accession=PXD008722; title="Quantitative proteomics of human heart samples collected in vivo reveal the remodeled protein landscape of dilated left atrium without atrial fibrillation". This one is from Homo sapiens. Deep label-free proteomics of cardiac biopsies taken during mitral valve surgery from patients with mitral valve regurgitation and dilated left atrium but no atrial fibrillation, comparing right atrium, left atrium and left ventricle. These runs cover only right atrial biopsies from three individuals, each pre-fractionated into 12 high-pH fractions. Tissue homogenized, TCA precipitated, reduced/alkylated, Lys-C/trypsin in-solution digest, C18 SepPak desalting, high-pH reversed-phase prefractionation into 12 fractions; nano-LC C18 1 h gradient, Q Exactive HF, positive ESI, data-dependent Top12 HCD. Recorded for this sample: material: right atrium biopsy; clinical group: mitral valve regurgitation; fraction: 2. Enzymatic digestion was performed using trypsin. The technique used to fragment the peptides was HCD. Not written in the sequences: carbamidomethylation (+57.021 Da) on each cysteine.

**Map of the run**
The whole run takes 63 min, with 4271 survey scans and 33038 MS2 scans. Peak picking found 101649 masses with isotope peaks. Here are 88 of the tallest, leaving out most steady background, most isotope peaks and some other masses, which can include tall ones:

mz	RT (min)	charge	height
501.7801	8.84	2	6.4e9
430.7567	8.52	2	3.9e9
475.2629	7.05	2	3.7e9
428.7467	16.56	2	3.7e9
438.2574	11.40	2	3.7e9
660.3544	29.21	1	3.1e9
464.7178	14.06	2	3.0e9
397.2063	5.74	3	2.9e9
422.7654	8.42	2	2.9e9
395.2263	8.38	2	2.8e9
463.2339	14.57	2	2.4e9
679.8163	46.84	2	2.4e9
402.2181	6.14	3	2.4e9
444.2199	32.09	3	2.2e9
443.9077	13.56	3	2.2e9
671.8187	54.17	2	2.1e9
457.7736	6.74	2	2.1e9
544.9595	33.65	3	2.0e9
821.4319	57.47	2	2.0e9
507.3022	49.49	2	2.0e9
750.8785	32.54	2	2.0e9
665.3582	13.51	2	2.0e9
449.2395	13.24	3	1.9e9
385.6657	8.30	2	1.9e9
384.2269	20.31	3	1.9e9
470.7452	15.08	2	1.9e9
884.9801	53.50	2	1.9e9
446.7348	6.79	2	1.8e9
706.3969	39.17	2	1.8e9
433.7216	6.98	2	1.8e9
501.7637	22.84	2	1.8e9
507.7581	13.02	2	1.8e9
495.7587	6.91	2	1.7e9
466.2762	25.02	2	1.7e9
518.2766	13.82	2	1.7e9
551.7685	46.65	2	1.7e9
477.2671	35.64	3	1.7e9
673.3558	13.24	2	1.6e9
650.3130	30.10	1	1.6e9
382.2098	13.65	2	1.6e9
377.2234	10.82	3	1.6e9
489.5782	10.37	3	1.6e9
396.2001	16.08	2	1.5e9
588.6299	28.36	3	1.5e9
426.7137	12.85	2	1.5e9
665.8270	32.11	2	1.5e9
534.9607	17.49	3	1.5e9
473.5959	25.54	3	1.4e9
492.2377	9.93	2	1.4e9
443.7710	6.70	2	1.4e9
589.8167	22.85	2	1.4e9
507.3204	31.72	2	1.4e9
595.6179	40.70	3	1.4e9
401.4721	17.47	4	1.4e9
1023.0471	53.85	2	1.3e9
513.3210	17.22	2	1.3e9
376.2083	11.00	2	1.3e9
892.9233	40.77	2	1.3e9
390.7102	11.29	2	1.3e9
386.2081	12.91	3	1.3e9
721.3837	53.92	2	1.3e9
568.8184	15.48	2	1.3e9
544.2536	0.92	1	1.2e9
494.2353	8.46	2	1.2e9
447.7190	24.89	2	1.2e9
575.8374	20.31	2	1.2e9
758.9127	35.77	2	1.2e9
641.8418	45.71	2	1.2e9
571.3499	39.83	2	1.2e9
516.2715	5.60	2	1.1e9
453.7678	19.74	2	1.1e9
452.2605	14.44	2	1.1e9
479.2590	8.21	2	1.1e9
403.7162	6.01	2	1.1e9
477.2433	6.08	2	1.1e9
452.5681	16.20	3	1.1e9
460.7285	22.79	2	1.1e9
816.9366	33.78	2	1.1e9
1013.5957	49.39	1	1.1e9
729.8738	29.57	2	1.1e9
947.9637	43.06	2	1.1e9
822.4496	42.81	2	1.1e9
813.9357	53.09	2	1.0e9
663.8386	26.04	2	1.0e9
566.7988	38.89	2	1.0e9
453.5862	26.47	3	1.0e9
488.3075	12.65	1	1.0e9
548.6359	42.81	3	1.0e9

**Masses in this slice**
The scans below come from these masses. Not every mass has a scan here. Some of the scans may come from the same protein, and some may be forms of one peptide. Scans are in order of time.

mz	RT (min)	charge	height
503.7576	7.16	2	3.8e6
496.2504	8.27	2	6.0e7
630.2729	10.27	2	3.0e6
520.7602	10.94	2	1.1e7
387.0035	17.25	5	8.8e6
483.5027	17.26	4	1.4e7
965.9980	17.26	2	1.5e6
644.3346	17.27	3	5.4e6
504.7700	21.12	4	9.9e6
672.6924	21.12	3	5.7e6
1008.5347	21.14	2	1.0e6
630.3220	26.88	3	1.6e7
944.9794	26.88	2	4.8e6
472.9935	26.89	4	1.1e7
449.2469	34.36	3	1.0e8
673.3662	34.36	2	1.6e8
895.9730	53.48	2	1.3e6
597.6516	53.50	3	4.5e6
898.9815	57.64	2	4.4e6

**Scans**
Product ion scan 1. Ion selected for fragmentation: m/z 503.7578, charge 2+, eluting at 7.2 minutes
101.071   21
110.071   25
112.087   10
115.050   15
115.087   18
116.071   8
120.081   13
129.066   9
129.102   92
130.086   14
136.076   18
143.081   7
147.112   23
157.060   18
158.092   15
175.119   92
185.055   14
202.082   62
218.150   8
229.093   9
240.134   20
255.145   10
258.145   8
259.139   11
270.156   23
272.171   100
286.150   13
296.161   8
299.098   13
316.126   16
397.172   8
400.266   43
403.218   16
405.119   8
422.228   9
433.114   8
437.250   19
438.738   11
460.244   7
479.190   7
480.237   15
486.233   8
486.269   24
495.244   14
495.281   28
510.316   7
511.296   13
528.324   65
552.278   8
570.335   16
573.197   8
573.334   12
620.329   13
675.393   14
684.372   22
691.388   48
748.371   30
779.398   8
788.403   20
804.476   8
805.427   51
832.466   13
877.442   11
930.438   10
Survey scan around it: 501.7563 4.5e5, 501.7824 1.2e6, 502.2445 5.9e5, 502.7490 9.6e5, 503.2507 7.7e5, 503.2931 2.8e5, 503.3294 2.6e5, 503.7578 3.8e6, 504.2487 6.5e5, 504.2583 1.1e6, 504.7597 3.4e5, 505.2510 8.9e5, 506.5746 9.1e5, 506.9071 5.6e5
Matches: unidentified

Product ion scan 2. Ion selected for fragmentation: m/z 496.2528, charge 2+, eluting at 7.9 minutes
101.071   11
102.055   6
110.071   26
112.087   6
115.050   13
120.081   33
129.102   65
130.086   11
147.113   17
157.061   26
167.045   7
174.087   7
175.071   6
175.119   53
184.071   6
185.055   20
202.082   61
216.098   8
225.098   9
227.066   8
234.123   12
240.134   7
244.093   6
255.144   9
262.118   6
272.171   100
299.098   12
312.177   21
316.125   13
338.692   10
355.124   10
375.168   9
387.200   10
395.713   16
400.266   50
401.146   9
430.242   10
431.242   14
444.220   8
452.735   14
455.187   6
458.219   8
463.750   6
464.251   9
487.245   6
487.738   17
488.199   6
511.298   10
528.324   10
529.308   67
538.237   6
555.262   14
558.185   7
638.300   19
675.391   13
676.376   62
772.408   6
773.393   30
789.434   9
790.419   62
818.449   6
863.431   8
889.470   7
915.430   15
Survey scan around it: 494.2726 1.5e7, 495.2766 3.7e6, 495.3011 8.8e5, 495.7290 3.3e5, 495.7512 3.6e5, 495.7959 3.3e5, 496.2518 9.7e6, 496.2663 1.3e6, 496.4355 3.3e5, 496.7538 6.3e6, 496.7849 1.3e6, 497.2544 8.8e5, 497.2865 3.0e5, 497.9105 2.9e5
Matches:
  SNNFQ[+0.9840]KPR (98%)
Identified fragments:
272.171 → y(2)
529.308 → y(4)
790.419 → y(6)
676.376 → y(5)
202.082 → b(2)
175.119 → y(1)
400.266 → y(3)
120.081 → imm F
773.393 → y(6)-NH3
185.055 → b(2)-NH3
487.738 → p-NH3^2
395.713 → y(6)^2
452.735 → y(7)^2
316.125 → b(3)
234.123 → internal NF-CO
299.098 → b(3)-NH3
387.200 → y(6)-NH3^2
511.298 → y(4)-H2O
338.692 → y(5)^2
255.144 → y(2)-NH3
444.220 → y(7)-NH3^2
174.087 → a(2)
487.245 → p-H2O^2
112.087 → imm R-NH3
262.118 → internal NF
184.071 → b(2)-H2O

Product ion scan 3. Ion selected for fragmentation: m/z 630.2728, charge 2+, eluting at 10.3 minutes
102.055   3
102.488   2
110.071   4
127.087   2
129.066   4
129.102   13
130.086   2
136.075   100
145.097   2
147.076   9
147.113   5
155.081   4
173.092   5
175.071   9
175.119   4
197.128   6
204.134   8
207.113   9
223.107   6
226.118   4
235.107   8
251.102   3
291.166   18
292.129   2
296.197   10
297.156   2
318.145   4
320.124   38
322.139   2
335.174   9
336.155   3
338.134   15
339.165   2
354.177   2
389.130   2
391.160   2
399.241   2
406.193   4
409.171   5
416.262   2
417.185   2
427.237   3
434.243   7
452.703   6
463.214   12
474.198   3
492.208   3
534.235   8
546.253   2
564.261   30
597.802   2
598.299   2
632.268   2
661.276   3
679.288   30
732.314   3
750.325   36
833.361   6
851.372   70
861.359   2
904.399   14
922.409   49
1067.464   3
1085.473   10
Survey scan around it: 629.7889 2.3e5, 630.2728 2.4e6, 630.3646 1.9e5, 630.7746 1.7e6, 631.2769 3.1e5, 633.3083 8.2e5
Matches:
  SSYATADTGDSGK (99%)
Identified fragments:
136.075 → imm Y
851.372 → y(9)
922.409 → y(10)
320.124 → b(3)-H2O
750.325 → y(8)
679.288 → y(7)
564.261 → y(6)
291.166 → y(3)
338.134 → b(3)
904.399 → y(10)-H2O
129.102 → y(1)-H2O
463.214 → y(5)
1085.473 → y(11)
207.113 → internal YA-CO
175.071 → b(2)
147.076 → a(2)
235.107 → internal YA
534.235 → y(11)-H2O^2
204.134 → y(2)
452.703 → y(10)-H2O^2
833.361 → y(9)-H2O
223.107 → internal SY-CO
409.171 → b(4)
173.092 → internal AT
147.113 → y(1)
406.193 → y(4)
155.081 → internal AT-H2O
318.145 → internal YAT-H2O
251.102 → internal SY
492.208 → b(5)-H2O
1067.464 → y(11)-H2O
336.155 → internal YAT
732.314 → y(8)-H2O
661.276 → y(7)-H2O
322.139 → internal SYA
130.086 → y(1)-NH3
417.185 → y(9)-H2O^2
145.097 → internal AT-CO
389.130 → internal DTGD
546.253 → y(6)-H2O
391.160 → b(4)-H2O

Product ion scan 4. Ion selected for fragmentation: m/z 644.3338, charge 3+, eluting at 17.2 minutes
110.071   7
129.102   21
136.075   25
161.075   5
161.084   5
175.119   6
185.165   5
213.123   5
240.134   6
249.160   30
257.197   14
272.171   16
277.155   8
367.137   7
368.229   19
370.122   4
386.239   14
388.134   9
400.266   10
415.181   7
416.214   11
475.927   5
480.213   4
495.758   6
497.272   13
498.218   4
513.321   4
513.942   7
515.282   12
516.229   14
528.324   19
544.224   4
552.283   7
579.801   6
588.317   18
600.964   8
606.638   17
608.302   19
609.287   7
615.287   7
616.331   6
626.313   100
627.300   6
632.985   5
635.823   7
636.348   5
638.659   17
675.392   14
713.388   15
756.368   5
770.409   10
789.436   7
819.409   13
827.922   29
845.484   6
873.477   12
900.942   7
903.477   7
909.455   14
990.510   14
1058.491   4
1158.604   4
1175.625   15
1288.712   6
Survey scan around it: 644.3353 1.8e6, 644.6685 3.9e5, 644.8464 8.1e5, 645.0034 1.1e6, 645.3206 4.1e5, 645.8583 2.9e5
Against scan 2, the neutral mass is about 939.49 Da heavier. The peaks in common include scan 2's y(1), y(2) and y(3).
Matches:
  LYDNHLGKSNNFQKPR (99%)
Identified fragments:
249.160 → a(2)
827.922 → y(14)^2
136.075 → imm Y
528.324 → y(4)
588.317 → y(10)^2
638.659 → p-NH3^3
606.638 → y(15)^3
272.171 → y(2)
713.388 → y(12)^2
1175.625 → y(10)
990.510 → y(8)
386.239 → internal LGKS
909.455 → y(15)^2
675.392 → y(5)
819.409 → y(14)-NH3^2
400.266 → y(3)
770.409 → y(13)^2
277.155 → b(2)
367.137 → internal DNH
789.436 → y(6)
110.071 → imm H
900.942 → y(15)-NH3^2
513.942 → y(13)^3
552.283 → y(14)^3
903.477 → y(7)
175.119 → y(1)
495.758 → y(8)^2
579.801 → y(10)-NH3^2
1288.712 → y(11)
756.368 → b(6)
636.348 → y(11)-NH3^2
1158.604 → y(10)-NH3

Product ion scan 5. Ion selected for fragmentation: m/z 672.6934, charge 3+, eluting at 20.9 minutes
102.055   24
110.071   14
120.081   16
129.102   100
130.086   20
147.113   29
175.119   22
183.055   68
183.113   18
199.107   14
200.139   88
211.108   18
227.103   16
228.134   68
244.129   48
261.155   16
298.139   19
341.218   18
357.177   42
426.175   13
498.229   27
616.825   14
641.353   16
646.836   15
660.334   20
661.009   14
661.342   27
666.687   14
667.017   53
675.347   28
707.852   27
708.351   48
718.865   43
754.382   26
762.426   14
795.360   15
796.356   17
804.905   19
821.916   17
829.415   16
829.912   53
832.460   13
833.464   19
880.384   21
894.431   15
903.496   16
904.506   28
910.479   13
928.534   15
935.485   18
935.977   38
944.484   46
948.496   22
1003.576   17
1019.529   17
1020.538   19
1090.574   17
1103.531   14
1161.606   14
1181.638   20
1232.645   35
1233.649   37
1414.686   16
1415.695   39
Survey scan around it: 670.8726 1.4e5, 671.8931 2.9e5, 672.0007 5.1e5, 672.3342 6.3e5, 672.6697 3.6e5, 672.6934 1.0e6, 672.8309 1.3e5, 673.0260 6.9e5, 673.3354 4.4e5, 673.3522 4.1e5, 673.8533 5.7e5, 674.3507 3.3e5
Matches:
  KGSSFQTVSALHRENLNK (90%)
Identified fragments:
129.102 → y(1)-H2O
667.017 → p-NH3^3
244.129 → y(2)-NH3
944.484 → y(17)^2
357.177 → internal ENL
935.977 → y(17)-NH3^2
147.113 → y(1)
102.055 → imm E
130.086 → y(1)-NH3
1181.638 → y(10)
935.485 → b(17)^2
821.916 → b(15)^2
120.081 → imm F
261.155 → y(2)
110.071 → imm H
666.687 → p-H2O^3
910.479 → y(7)

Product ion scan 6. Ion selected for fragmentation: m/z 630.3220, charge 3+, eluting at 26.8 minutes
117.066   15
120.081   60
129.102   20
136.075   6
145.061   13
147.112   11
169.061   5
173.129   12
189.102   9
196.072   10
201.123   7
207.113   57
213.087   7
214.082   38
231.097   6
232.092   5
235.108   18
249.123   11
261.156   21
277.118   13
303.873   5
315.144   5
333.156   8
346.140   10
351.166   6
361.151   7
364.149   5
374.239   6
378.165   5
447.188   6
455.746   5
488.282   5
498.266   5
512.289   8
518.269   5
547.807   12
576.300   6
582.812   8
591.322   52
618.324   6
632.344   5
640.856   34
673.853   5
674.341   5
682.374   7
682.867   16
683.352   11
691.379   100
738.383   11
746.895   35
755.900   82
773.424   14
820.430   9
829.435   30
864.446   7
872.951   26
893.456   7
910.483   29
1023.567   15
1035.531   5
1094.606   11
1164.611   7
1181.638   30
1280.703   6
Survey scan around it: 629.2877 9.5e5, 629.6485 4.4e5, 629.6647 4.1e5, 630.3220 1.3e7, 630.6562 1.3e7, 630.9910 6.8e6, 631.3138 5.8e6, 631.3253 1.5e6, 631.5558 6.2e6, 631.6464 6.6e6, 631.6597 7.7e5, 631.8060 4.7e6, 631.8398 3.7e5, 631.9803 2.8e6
Compared with scan 5, this peptide measures about 127.11 Da lighter. Recurring here: scan 5's y(1), y(2), y(7) and y(10).
Matches:
  GSSFQ[+0.9840]TVSALHRENLNK (99%)
Identified fragments:
691.379 → y(12)^2
755.900 → y(13)^2
120.081 → imm F
207.113 → internal SF-CO
591.322 → y(10)^2
214.082 → b(3)-H2O
746.895 → y(13)-H2O^2
640.856 → y(11)^2
1181.638 → y(10)
829.435 → y(14)^2
910.483 → y(7)
872.951 → y(15)^2
261.156 → y(2)
129.102 → y(1)-H2O
235.108 → internal SF
682.867 → y(12)-NH3^2
1023.567 → y(8)
117.066 → a(2)
773.424 → y(6)
145.061 → b(2)
277.118 → internal FQ[+0.9840]
547.807 → y(9)^2
173.129 → internal TV-CO
147.112 → y(1)
249.123 → internal FQ[+0.9840]-CO
1094.606 → y(9)
346.140 → internal SFQ[+0.9840]-H2O
820.430 → y(14)-H2O^2
512.289 → y(8)^2
582.812 → y(10)-NH3^2
1164.611 → y(10)-NH3
213.087 → internal Q[+0.9840]T-H2O
893.456 → y(7)-NH3
864.446 → y(15)-NH3^2
201.123 → internal TV
682.374 → y(12)-H2O^2
361.151 → b(4)-H2O
231.097 → internal Q[+0.9840]T
374.239 → y(3)
1280.703 → y(11)
632.344 → y(11)-NH3^2
232.092 → b(3)
378.165 → internal FQ[+0.9840]T
455.746 → y(7)^2
364.149 → internal SFQ[+0.9840]
488.282 → y(4)

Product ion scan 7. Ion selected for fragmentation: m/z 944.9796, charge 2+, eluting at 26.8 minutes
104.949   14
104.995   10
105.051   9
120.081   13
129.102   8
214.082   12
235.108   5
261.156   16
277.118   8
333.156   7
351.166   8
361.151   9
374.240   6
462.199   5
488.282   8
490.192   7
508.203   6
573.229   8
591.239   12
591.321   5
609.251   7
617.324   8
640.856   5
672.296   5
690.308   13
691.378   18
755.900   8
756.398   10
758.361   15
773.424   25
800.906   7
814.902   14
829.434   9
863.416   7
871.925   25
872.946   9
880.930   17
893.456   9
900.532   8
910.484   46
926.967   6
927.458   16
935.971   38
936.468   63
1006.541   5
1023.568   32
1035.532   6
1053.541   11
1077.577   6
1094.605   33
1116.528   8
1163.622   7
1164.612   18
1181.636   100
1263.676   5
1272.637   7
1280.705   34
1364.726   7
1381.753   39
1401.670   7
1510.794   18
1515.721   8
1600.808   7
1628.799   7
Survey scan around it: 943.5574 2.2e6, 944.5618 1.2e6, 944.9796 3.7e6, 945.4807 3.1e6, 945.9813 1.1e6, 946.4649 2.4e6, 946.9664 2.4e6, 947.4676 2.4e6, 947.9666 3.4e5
The same neutral mass as scan 6, at another charge and at about the same time. Shared peaks include that scan's y(10), y(10)^2, y(11), y(11)^2, y(12)^2, y(13)^2, y(14)^2 and y(15)^2.
Matches:
  GSSFQ[+0.9840]TVSALHRENLNK (99%)
Identified fragments:
1181.636 → y(10)
936.468 → p-NH3^2
910.484 → y(7)
1381.753 → y(12)
935.971 → p-H2O^2
1280.705 → y(11)
1094.605 → y(9)
1023.568 → y(8)
773.424 → y(6)
871.925 → b(16)^2
691.378 → y(12)^2
1164.612 → y(10)-NH3
1510.794 → y(13)
261.156 → y(2)
758.361 → b(14)^2
814.902 → b(15)^2
690.308 → b(7)-H2O
120.081 → imm F
591.239 → b(6)-H2O
214.082 → b(3)-H2O
756.398 → y(6)-NH3
829.434 → y(14)^2
872.946 → y(15)^2
893.456 → y(7)-NH3
361.151 → b(4)-H2O
1116.528 → b(11)
617.324 → y(5)
277.118 → internal FQ[+0.9840]
1515.721 → b(14)
488.282 → y(4)
755.900 → y(13)^2
129.102 → y(1)-H2O
1364.726 → y(12)-NH3
609.251 → b(6)
1628.799 → b(15)
490.192 → b(5)-H2O
1600.808 → a(15)
863.416 → b(16)-NH3^2
1163.622 → y(10)-H2O
1401.670 → b(13)
1272.637 → b(12)
374.240 → y(3)
1077.577 → y(9)-NH3
508.203 → b(5)
1263.676 → y(11)-NH3
591.321 → y(10)^2
1006.541 → y(8)-NH3
235.108 → internal SF
640.856 → y(11)^2

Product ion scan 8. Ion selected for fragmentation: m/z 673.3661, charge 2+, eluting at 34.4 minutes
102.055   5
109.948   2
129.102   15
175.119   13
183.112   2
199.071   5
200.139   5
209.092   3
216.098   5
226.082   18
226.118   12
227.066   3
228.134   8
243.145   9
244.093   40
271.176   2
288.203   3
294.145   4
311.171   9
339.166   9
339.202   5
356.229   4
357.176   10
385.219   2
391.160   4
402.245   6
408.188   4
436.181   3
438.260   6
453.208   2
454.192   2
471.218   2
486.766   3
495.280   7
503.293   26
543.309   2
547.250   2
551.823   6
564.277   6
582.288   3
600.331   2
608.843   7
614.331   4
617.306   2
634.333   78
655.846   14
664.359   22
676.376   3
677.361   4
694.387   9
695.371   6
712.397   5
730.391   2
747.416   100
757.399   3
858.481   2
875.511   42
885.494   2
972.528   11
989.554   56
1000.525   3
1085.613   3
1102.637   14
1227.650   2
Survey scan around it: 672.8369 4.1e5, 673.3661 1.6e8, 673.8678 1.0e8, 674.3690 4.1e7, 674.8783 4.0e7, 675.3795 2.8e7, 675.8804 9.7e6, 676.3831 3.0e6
Matches:
  ENLNKLMTNLR (99%)
Identified fragments:
747.416 → y(6)
634.333 → y(5)
989.554 → y(8)
875.511 → y(7)
244.093 → b(2)
503.293 → y(4)
664.359 → p-H2O^2
226.082 → b(2)-H2O
1102.637 → y(9)
175.119 → y(1)
972.528 → y(8)-NH3
357.176 → b(3)
243.145 → internal NK
694.387 → b(6)-H2O
339.166 → b(3)-H2O
228.134 → internal NL
495.280 → y(8)^2
608.843 → y(10)^2
438.260 → y(7)^2
402.245 → y(3)
551.823 → y(9)^2
695.371 → b(6)-NH3
712.397 → b(6)
200.139 → internal NL-CO
216.098 → a(2)
102.055 → a(1)
356.229 → internal LNK
288.203 → y(2)
1085.613 → y(9)-NH3
227.066 → b(2)-NH3
582.288 → b(5)-NH3
486.766 → y(8)-NH3^2
453.208 → b(4)-H2O
454.192 → b(4)-NH3
600.331 → y(10)-NH3^2
271.176 → y(2)-NH3
730.391 → y(6)-NH3
385.219 → y(3)-NH3
471.218 → b(4)
543.309 → y(9)-NH3^2
858.481 → y(7)-NH3
617.306 → y(5)-NH3

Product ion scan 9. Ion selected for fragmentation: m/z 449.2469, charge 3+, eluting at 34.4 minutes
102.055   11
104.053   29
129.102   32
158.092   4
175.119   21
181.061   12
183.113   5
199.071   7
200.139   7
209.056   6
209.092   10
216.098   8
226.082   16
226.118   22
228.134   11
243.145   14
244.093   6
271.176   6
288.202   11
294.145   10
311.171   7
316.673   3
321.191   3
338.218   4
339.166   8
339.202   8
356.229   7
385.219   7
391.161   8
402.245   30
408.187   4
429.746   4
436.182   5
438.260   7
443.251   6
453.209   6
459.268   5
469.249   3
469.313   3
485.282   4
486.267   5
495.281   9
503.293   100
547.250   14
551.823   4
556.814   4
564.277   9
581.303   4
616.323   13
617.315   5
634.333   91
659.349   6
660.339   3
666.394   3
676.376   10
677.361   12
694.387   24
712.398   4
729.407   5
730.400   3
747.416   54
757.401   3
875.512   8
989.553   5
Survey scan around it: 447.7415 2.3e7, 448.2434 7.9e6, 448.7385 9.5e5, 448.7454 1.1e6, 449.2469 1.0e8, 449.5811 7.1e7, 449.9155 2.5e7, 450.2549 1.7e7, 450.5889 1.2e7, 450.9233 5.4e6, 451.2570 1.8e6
Same neutral mass as scan 8, at another charge and at about the same time. Recurring here: that scan's y(4), y(5), y(6), y(7), y(7)^2, y(8), y(8)^2 and y(9)^2.
Matches:
  ENLNKLMTNLR (99%)
Identified fragments:
503.293 → y(4)
634.333 → y(5)
747.416 → y(6)
402.245 → y(3)
104.053 → imm M
694.387 → b(6)-H2O
175.119 → y(1)
226.082 → b(2)-H2O
243.145 → y(4)-H2O^2
616.323 → y(5)-H2O
102.055 → a(1)
228.134 → internal NL
288.202 → y(2)
495.281 → y(8)^2
875.512 → y(7)
339.166 → b(3)-H2O
216.098 → a(2)
200.139 → internal NL-CO
356.229 → internal LNK
385.219 → y(3)-NH3
438.260 → y(7)^2
453.209 → b(4)-H2O
244.093 → b(2)
271.176 → y(2)-NH3
486.267 → y(4)-NH3
989.553 → y(8)
729.407 → y(6)-H2O
581.303 → b(5)-H2O
429.746 → y(7)-NH3^2
551.823 → y(9)^2
158.092 → y(1)-NH3
485.282 → y(4)-H2O
712.398 → b(6)
469.313 → internal LNKL

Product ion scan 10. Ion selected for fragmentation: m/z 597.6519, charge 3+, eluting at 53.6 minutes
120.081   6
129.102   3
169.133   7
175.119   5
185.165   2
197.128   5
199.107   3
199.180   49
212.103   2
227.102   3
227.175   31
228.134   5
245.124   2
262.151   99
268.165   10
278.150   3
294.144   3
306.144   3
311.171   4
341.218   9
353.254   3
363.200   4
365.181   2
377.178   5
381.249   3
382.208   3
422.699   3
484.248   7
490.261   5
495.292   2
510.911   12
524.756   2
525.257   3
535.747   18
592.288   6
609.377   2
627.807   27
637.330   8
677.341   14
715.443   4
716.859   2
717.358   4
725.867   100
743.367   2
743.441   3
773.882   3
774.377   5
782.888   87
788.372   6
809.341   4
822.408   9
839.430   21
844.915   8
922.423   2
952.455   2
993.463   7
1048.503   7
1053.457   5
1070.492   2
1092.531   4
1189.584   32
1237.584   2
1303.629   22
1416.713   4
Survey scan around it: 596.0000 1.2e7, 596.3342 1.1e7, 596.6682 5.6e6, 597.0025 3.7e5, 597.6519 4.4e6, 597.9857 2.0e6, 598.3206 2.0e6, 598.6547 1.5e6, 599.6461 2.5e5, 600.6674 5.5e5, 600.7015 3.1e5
Matches:
  ILNPVAIPEGQFIDSR and a sodium ion in place of a proton (+21.982 Da), position not fixed by the fragments (90%)
Identified fragments:
725.867 → y(13)^2
262.151 → y(2)
782.888 → y(14)^2
199.180 → a(2)
227.175 → b(2)
627.807 → y(11)^2
839.430 → y(15)^2
535.747 → y(9)^2
677.341 → y(12)^2
268.165 → internal PVA
822.408 → y(7)
341.218 → b(3)
637.330 → y(5)
484.248 → y(13)^3
169.133 → internal PV-CO
592.288 → y(10)^2
120.081 → imm F
774.377 → y(14)-NH3^2
490.261 → y(4)
175.119 → y(1)
377.178 → y(3)
1053.457 → y(9)-NH3
228.134 → internal LN
197.128 → internal PV
717.358 → y(13)-NH3^2
311.171 → internal NPV
382.208 → internal NPVA
381.249 → internal PVAI
773.882 → y(14)-H2O^2
212.103 → internal NP
716.859 → y(13)-H2O^2
245.124 → y(2)-NH3
1070.492 → y(9)
1237.584 → y(11)-NH3

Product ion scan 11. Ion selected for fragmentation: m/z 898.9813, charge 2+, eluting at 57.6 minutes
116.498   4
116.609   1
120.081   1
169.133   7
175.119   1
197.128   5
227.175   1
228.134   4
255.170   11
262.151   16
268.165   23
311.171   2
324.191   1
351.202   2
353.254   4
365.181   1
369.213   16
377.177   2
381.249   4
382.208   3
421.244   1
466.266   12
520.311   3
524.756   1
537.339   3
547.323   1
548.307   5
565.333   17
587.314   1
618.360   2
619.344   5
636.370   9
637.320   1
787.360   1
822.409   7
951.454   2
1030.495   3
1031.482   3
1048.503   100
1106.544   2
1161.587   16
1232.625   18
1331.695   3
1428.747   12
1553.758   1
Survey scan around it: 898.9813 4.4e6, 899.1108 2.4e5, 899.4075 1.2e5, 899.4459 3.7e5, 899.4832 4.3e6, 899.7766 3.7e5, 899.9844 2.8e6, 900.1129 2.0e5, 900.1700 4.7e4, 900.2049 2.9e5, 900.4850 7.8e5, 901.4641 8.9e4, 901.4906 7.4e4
Compared with scan 10, the neutral mass is about 6.01 Da heavier. Recurring here: scan 10's y(1), y(2), y(3) and y(7).
Matches:
  [+27.9949]-ILNPVAIPEGQFIDSR (60%)
  something unlisted (40%)
Identified fragments:
1048.503 → y(9)
268.165 → internal PVA
1232.625 → y(11)
565.333 → b(5)
1161.587 → y(10)
262.151 → y(2)
369.213 → b(3)
466.266 → b(4)
1428.747 → y(13)
255.170 → b(2)
636.370 → b(6)
822.409 → y(7)
169.133 → internal PV-CO
197.128 → internal PV
619.344 → b(6)-NH3
548.307 → b(5)-NH3
381.249 → internal PVAI
228.134 → internal LN
382.208 → internal NPVA
537.339 → a(5)
1331.695 → y(12)
1030.495 → y(9)-H2O
1031.482 → y(9)-NH3
351.202 → b(3)-H2O
377.177 → y(3)
311.171 → internal NPV
951.454 → y(8)
618.360 → b(6)-H2O
524.756 → y(9)^2
175.119 → y(1)
547.323 → b(5)-H2O
227.175 → a(2)
120.081 → imm F

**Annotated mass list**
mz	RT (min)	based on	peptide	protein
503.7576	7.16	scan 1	unknown	-
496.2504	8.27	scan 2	SNNFQ[+0.9840]KPR	MYH6
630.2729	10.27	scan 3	SSYATADTGDSGK	MYH6
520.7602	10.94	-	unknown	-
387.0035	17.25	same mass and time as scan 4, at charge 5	LYDNHLGKSNNFQKPR	MYH6
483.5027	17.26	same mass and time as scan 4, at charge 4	LYDNHLGKSNNFQKPR	MYH6
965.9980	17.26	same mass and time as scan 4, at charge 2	LYDNHLGKSNNFQKPR	MYH6
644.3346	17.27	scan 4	LYDNHLGKSNNFQKPR	MYH6
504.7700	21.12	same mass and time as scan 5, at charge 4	KGSSFQTVSALHRENLNK	MYH6 (or a close relative)
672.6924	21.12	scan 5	KGSSFQTVSALHRENLNK	MYH6 (or a close relative)
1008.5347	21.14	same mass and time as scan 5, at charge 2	KGSSFQTVSALHRENLNK	MYH6 (or a close relative)
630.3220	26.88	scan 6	GSSFQ[+0.9840]TVSALHRENLNK	MYH6 (or a close relative)
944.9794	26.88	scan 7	GSSFQ[+0.9840]TVSALHRENLNK	MYH6 (or a close relative)
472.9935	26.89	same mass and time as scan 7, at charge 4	GSSFQ[+0.9840]TVSALHRENLNK	MYH6 (or a close relative)
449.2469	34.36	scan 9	ENLNKLMTNLR	MYH6 (or a close relative)
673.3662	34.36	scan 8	ENLNKLMTNLR	MYH6 (or a close relative)
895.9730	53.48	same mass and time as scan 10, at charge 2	ILNPVAIPEGQFIDSR and a sodium ion in place of a proton (+21.982 Da), position not fixed by the fragments	MYH6
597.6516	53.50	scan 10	ILNPVAIPEGQFIDSR + a sodium ion in place of a proton (+21.982 Da) (site open)	MYH6
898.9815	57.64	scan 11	[+27.9949]-ILNPVAIPEGQFIDSR (uncertain)	MYH6, if the peptide is right

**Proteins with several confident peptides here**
- Scans 2, 3, 4, 5, 6, 7, 8, 9 and 10: 7 peptides of Myosin-6 (MYH6, P13533). These scans cover residues 553-568, 623-635, 642-665 and 726-741 of its 1939 residues. 3 of the peptides could also come from a close relative. Scan 11 may belong here too.